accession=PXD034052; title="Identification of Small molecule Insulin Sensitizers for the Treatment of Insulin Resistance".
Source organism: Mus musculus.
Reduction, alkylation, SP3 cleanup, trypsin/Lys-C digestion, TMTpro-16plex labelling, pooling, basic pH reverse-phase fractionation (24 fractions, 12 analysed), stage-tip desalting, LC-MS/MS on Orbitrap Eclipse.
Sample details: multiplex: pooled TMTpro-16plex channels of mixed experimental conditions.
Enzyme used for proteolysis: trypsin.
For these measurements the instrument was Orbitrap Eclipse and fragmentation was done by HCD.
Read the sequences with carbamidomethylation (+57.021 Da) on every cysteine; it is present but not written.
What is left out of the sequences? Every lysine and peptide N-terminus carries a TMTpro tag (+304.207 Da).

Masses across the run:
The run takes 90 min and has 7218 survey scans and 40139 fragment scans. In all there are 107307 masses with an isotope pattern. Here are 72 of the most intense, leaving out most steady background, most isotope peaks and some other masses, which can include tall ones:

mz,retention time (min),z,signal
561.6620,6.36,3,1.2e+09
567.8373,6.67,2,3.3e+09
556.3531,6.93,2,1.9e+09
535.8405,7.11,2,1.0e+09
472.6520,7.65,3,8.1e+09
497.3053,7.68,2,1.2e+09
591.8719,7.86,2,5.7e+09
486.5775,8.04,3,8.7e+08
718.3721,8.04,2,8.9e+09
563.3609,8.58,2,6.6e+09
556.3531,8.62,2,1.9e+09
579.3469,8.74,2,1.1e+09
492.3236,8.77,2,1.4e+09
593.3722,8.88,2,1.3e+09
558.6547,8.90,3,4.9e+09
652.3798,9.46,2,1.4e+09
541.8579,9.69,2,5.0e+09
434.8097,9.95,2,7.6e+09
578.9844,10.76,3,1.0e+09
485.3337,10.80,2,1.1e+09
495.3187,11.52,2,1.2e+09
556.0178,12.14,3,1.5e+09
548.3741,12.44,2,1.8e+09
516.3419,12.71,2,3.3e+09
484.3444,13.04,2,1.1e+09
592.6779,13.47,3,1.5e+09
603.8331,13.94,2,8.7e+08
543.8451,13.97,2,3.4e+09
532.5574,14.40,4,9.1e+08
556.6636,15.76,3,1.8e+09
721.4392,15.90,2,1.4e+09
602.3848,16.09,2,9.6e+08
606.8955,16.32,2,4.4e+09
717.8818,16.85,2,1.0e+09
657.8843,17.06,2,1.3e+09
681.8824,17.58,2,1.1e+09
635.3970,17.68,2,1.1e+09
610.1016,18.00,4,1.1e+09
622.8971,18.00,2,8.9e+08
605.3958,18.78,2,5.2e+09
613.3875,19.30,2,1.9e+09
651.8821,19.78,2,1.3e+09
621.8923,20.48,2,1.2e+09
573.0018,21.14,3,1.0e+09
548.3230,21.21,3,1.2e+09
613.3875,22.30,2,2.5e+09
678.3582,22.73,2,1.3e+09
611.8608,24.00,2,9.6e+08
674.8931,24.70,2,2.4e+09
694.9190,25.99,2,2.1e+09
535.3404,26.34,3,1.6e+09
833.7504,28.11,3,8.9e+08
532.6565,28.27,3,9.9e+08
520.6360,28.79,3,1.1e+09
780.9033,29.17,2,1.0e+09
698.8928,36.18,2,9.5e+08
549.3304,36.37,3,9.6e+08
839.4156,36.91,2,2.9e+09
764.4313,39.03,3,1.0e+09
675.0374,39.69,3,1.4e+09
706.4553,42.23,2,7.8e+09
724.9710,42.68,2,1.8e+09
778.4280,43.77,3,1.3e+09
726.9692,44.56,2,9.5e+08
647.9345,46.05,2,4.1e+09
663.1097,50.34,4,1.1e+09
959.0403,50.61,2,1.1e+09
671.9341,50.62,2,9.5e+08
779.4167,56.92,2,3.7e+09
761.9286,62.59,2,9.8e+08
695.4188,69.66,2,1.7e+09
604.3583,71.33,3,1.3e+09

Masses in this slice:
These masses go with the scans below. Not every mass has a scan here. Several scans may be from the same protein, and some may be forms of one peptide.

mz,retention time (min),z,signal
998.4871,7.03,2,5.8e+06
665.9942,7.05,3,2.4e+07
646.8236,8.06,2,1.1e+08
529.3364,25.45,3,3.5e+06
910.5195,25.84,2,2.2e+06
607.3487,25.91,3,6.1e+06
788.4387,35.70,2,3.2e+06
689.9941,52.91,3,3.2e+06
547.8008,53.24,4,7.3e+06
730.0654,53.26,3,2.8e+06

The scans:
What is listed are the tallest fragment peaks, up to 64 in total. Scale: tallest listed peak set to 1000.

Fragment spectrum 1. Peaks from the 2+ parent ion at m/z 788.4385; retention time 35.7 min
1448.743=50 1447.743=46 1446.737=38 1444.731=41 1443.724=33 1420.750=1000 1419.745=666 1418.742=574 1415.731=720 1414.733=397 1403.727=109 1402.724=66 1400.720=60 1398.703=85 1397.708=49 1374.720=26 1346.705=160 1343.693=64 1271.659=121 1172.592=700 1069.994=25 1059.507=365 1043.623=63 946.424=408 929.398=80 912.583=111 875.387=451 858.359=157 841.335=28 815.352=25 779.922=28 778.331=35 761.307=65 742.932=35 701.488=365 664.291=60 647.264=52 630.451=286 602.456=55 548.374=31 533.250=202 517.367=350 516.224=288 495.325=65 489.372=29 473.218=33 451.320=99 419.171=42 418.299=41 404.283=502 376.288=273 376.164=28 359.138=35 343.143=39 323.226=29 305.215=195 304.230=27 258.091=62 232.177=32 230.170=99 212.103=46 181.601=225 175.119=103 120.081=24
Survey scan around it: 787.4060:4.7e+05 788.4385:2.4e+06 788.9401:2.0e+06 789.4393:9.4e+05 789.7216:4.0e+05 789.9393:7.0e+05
What each peak is: y1 +R (175.119); y4 +PCT (533.250); y5 +M (664.291); y6 +N (778.331); y7 +P (875.387); y8 +A (946.424); y9 +I (1059.507); y10 +L (1172.592); b1 +V (404.283); b2 +L (517.367); b3 +I (630.451); b4 +A (701.488); b6 +PN (912.583); b7 +M (1043.623); y3-NH3 (419.171); y4-NH3 (516.224); y5-NH3 (647.264); y6-NH3 (761.307); y7-NH3 (858.359); y8-NH3 (929.398); a1 (376.288); a2 (489.372); a3 (602.456); p-NH3^2 (779.922); internal-PN (212.103); internal-PC (258.091); internal-PNM (343.143); internal-PCT (359.138); whole tag (305.215)
Proposed peptide: VLIAPNMPCTR (secure)

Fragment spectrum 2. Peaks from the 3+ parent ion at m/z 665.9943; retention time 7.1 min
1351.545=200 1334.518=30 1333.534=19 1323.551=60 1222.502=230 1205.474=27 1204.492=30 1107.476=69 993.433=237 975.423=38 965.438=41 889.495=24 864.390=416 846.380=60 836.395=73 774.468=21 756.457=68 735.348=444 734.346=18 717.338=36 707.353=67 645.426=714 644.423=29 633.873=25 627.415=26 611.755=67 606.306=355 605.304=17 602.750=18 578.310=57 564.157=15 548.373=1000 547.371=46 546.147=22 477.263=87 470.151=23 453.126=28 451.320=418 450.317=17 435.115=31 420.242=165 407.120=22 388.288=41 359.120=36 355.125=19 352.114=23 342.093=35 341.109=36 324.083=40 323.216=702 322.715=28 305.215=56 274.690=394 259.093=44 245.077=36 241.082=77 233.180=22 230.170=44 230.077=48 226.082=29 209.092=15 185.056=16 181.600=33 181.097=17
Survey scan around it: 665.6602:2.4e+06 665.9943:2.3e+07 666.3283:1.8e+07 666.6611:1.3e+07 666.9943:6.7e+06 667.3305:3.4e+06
What each peak is: y1 +K (451.320); y2 +P (548.373); y2^2 (274.690); y3 +P (645.426); y3^2 (323.216); y4 +E (774.468); y5 +D (889.495); b1 +D (420.242); b2 +G (477.263); b3 +E (606.306); b4 +E (735.348); b5 +E (864.390); b6 +E (993.433); b7 +N (1107.476); b8 +D (1222.502); b9 +E (1351.545); y3-H2O (627.415); y4-H2O (756.457); b4-H2O (717.338); b5-H2O (846.380); b6-H2O (975.423); b8-H2O (1204.492); b8-NH3 (1205.474); b9-H2O (1333.534); b9-NH3 (1334.518); a3 (578.310); a4 (707.353); a5 (836.395); a6 (965.438); a9 (1323.551); internal-ND (230.077); internal-EE-H2O (241.082); internal-DE (245.077); internal-EE (259.093); internal-END-H2O (341.109); internal-END (359.120); whole tag (305.215)
Proposed peptide: DGEEEENDEPPK (secure)

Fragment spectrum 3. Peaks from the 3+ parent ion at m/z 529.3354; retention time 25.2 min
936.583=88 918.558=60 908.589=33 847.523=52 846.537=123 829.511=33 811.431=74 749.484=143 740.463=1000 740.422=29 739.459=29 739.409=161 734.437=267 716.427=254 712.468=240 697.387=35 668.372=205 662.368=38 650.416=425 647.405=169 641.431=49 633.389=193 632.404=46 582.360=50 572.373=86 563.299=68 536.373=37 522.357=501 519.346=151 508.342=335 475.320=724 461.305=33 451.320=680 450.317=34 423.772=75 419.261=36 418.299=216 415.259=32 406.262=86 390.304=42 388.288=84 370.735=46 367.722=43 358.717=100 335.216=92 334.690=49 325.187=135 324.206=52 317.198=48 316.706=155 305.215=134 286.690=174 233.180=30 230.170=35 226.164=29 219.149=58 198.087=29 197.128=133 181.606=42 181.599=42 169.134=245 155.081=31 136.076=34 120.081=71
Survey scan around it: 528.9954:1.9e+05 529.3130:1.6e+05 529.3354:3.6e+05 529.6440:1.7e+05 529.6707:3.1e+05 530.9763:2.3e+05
What each peak is: y1 +K (451.320); y1^2 (226.164); y2 +A (522.357); y3 +Q (650.416); y4 +V (749.484); y5 +P (846.537); y5^2 (423.772); b1 +L (418.299); b2 +G (475.320); b3 +P (572.373); b5 +PA (740.463); b7 +PV (936.583); y3-H2O (632.404); y3-NH3 (633.389); y3-NH3^2 (317.198); y5-NH3 (829.511); y5-NH3^2 (415.259); a1 (390.304); a5 (712.468); a7 (908.589); internal-GP (155.081); internal-PV-CO (169.134); internal-PV (197.128); internal-PVQ (325.187); whole tag (305.215)
Proposed peptide: LGPPAPVQAK (secure)

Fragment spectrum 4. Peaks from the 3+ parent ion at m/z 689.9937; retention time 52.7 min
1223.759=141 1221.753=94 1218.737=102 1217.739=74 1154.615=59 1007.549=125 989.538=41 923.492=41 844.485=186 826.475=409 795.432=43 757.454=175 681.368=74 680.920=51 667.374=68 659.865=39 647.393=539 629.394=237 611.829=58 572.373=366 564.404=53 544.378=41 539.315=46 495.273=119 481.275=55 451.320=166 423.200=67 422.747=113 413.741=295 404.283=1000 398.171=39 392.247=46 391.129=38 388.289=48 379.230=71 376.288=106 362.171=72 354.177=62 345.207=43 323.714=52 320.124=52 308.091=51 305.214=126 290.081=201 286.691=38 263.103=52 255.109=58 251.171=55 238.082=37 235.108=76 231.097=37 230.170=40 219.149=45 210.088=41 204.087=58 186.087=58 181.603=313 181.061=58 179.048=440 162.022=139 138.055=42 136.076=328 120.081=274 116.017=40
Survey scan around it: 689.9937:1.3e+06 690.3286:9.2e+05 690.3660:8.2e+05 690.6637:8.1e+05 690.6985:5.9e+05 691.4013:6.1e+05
What each peak is: y1 +C (179.048); y2 +E (308.091); b1 +V (404.283); b3 +PA (572.373); b4 +G (629.394); b5 +Q (757.454); b6 +S (844.485); b7 +Y (1007.549); b8 +F (1154.615); y2-H2O (290.081); y3-H2O (391.129); b6-H2O (826.475); b7-H2O (989.538); a1 (376.288); a3 (544.378); internal-GQ (186.087); internal-TE (231.097); internal-DF-CO (235.108); internal-DF (263.103); internal-DFG (320.124); internal-PAGQ (354.177); internal-FVD (362.171); internal-SYF (398.171); F immonium (120.081); Y immonium (136.076); whole tag (305.214)
Proposed peptide: VPAGQSYFVDFGSTEC (secure)

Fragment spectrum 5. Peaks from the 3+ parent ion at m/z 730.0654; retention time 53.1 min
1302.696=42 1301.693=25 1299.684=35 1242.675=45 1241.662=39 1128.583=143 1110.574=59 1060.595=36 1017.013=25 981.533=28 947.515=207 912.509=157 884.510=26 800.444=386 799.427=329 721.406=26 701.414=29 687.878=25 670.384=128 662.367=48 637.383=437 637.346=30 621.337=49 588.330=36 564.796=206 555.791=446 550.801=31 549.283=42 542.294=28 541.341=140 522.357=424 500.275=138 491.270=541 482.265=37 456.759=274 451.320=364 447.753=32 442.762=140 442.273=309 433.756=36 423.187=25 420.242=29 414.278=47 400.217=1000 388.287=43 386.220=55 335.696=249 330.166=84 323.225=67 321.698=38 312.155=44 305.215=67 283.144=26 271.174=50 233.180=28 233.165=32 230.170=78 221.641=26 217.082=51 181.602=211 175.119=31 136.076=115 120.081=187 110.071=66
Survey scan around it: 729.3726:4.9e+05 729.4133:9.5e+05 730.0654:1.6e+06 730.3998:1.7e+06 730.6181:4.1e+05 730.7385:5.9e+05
What each peak is: y1 +K (451.320); y2 +A (522.357); y3 +D (637.383); y4 +Y (800.444); y5 +F (947.515); y6 +L (1060.595); b1 +H (442.273); b1^2 (221.641); b2 +V (541.341); b2^2 (271.174); b3 +E (670.384); b3^2 (335.696); b4 +E (799.427); b4^2 (400.217); b5 +I (912.509); b5^2 (456.759); b6^2 +S (500.275); b7 +E (1128.583); b7^2 (564.796); b8 +L (1241.662); b8^2 (621.337); b5-H2O^2 (447.753); b6-H2O (981.533); b6-H2O^2 (491.270); b7-H2O (1110.574); b7-H2O^2 (555.791); a1 (414.278); a5 (884.510); internal-SE (217.082); internal-EIS-H2O (312.155); internal-EIS (330.166); H immonium (110.071); F immonium (120.081); Y immonium (136.076); whole tag (305.215); b8+i (1242.675)
Proposed peptide: HVEEISELFYDAK (secure)

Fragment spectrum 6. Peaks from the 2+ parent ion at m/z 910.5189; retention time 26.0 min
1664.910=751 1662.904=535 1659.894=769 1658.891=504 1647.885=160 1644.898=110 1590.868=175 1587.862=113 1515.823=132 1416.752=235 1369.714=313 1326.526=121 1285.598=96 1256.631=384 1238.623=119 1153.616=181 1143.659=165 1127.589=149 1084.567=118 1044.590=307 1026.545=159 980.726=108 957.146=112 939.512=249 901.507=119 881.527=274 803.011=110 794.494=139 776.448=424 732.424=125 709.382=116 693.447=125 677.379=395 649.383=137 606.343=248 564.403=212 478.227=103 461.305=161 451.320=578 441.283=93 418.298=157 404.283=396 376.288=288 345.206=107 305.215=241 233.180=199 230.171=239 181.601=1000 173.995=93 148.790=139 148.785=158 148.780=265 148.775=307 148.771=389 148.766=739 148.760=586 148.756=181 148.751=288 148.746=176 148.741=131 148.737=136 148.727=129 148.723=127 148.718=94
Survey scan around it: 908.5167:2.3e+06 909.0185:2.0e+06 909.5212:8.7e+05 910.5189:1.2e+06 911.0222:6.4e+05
What each peak is: y1 +K (451.320); y2 +I (564.403); y3 +E (693.447); y4 +T (794.494); y5 +S (881.527); y6 +Y (1044.590); y7 +V (1143.659); y10 +GSE (1416.752); b1 +V (404.283); b2 +G (461.305); b4 +SE (677.379); b5 +V (776.448); b6 +Y (939.512); b7 +S (1026.545); b8 +T (1127.589); b9 +E (1256.631); b10 +I (1369.714); b9-H2O (1238.623); a1 (376.288); a4 (649.383); p-H2O^2 (901.507); whole tag (305.215)
Proposed peptide: VGSEVYSTEIK (secure)

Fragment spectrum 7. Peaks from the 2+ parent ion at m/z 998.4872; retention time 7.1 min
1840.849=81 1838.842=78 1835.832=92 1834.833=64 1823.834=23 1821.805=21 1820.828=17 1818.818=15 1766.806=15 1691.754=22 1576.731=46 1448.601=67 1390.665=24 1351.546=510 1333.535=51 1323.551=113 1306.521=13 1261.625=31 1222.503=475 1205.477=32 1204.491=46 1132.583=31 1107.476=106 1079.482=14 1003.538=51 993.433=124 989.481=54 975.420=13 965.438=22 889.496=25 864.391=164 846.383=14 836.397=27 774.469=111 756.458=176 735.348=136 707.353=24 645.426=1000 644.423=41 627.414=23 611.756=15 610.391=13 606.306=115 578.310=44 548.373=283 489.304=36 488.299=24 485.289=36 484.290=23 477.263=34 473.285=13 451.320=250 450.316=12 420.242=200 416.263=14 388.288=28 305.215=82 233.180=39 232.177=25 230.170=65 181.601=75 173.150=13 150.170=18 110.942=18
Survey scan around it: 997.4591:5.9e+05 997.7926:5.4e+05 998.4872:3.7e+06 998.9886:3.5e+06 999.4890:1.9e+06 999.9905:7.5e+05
Same neutral mass as scan 2, in a different charge state and at about the same time. Recurring here: scan 2's b7, b8, b9, y1, y2, y3, y4 and y5.
What each peak is: y1 +K (451.320); y2 +P (548.373); y3 +P (645.426); y4 +E (774.469); y5 +D (889.496); y6 +N (1003.538); y7 +E (1132.583); y8 +E (1261.625); y9 +E (1390.665); y11 +GE (1576.731); b1 +D (420.242); b2 +G (477.263); b3 +E (606.306); b4 +E (735.348); b5 +E (864.391); b6 +E (993.433); b7 +N (1107.476); b8 +D (1222.503); b9 +E (1351.546); b10 +P (1448.601); y3-H2O (627.414); y4-H2O (756.458); b5-H2O (846.383); b6-H2O (975.420); b8-H2O (1204.491); b8-NH3 (1205.477); b9-H2O (1333.535); a3 (578.310); a4 (707.353); a5 (836.397); a6 (965.438); a7 (1079.482); a9 (1323.551); p-H2O^2 (989.481); whole tag (305.215)
Proposed peptide: DGEEEENDEPPK (secure)

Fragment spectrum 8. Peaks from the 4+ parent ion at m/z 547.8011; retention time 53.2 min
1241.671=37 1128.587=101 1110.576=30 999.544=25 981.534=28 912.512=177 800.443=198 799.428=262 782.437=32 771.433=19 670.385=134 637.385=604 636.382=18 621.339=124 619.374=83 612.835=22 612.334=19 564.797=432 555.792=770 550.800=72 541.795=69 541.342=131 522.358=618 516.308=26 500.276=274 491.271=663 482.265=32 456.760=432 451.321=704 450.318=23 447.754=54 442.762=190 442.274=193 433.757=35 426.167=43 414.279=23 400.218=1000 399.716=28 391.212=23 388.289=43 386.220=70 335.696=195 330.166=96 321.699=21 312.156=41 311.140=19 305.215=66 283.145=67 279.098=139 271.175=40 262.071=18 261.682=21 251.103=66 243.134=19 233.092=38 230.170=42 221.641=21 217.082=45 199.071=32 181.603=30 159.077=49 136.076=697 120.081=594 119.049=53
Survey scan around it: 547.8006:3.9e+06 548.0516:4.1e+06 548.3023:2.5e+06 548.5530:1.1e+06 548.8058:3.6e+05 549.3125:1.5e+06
The same neutral mass as scan 5, in a different charge state and at about the same time. Shared peaks include that scan's b7, b7^2, b8, b8^2, y1, y2, y3 and y4.
What each peak is: y1 +K (451.321); y2 +A (522.358); y2^2 (261.682); y3 +D (637.385); y4 +Y (800.443); b1 +H (442.274); b1^2 (221.641); b2 +V (541.342); b2^2 (271.175); b3 +E (670.385); b3^2 (335.696); b4 +E (799.428); b4^2 (400.218); b5 +I (912.512); b5^2 (456.760); b6 +S (999.544); b6^2 (500.276); b7 +E (1128.587); b7^2 (564.797); b8 +L (1241.671); b8^2 (621.339); y3-H2O (619.374); y4-H2O (782.437); b4-H2O^2 (391.212); b5-H2O^2 (447.754); b6-H2O (981.534); b6-H2O^2 (491.271); b7-H2O (1110.576); b7-H2O^2 (555.792); b8-H2O^2 (612.334); a1 (414.279); a4 (771.433); internal-SE-H2O (199.071); internal-SE (217.082); internal-EI (243.134); internal-YD-CO (251.103); internal-YD (279.098); internal-FY-CO (283.145); internal-FY (311.140); internal-EIS-H2O (312.156); internal-EIS (330.166); internal-FYD (426.167); F immonium (120.081); Y immonium (136.076); whole tag (305.215); b8-H2O^2+i (612.835)
Proposed peptide: HVEEISELFYDAK (secure)

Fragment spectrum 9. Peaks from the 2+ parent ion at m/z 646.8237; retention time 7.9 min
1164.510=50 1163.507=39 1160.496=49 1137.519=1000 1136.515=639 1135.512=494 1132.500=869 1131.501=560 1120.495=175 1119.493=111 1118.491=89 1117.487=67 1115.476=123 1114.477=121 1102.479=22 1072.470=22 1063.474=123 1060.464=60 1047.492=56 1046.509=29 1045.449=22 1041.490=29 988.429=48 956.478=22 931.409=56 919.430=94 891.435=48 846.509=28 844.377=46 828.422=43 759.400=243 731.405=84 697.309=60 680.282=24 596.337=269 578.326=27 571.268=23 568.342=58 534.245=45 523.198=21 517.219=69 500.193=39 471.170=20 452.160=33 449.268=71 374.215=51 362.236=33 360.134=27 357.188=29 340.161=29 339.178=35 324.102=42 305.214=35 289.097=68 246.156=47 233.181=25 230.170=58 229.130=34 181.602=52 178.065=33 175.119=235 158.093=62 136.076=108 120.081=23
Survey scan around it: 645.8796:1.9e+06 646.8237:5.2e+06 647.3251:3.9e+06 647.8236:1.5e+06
What each peak is: y1 +R (175.119); y2 +A (246.156); y3 +Q (374.215); y4 +C (534.245); y5 +Y (697.309); y6 +F (844.377); y7 +S (931.409); b1 +G (362.236); b2 +S (449.268); b3 +F (596.337); b4 +Y (759.400); b5 +C (919.430); b6 +Q (1047.492); y1-NH3 (158.093); y2-NH3 (229.130); y3-NH3 (357.188); y4-NH3 (517.219); y5-NH3 (680.282); b3-H2O (578.326); a3 (568.342); a4 (731.405); a5 (891.435); internal-CQA (360.134); internal-YCQ (452.160); internal-FYC (471.170); internal-YCQA (523.198); F immonium (120.081); Y immonium (136.076); whole tag (305.214)
Proposed peptide: GSFYCQAR (secure)

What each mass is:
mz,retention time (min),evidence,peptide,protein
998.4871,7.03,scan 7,DGEEEENDEPPK,Nup50
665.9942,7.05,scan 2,DGEEEENDEPPK,Nup50
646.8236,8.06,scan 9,GSFYCQAR,Fbln2
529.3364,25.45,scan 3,LGPPAPVQAK,Fbln2
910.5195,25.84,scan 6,VGSEVYSTEIK,Ruvbl1
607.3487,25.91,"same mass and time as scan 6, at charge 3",VGSEVYSTEIK,Ruvbl1
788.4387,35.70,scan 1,VLIAPNMPCTR,Nup50
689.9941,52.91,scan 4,VPAGQSYFVDFGSTEC,Fbln2
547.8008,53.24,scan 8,HVEEISELFYDAK,Ruvbl1
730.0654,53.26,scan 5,HVEEISELFYDAK,Ruvbl1

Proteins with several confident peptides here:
- Scans 1, 2 and 7: 2 peptides of Nuclear pore complex protein Nup50 (Nup50, Q9JIH2). These scans cover residues 333-344 and 406-416 of its 466 residues.
- Scans 3, 4 and 9: 3 peptides of Fibulin-2 (Fbln2, P37889). These scans cover residues 82-97, 254-263 and 823-830 of its 1221 residues.
- Scans 5, 6 and 8: 2 peptides of RuvB-like 1 (Ruvbl1, P60122). These scans cover residues 97-107 and 429-441 of its 456 residues.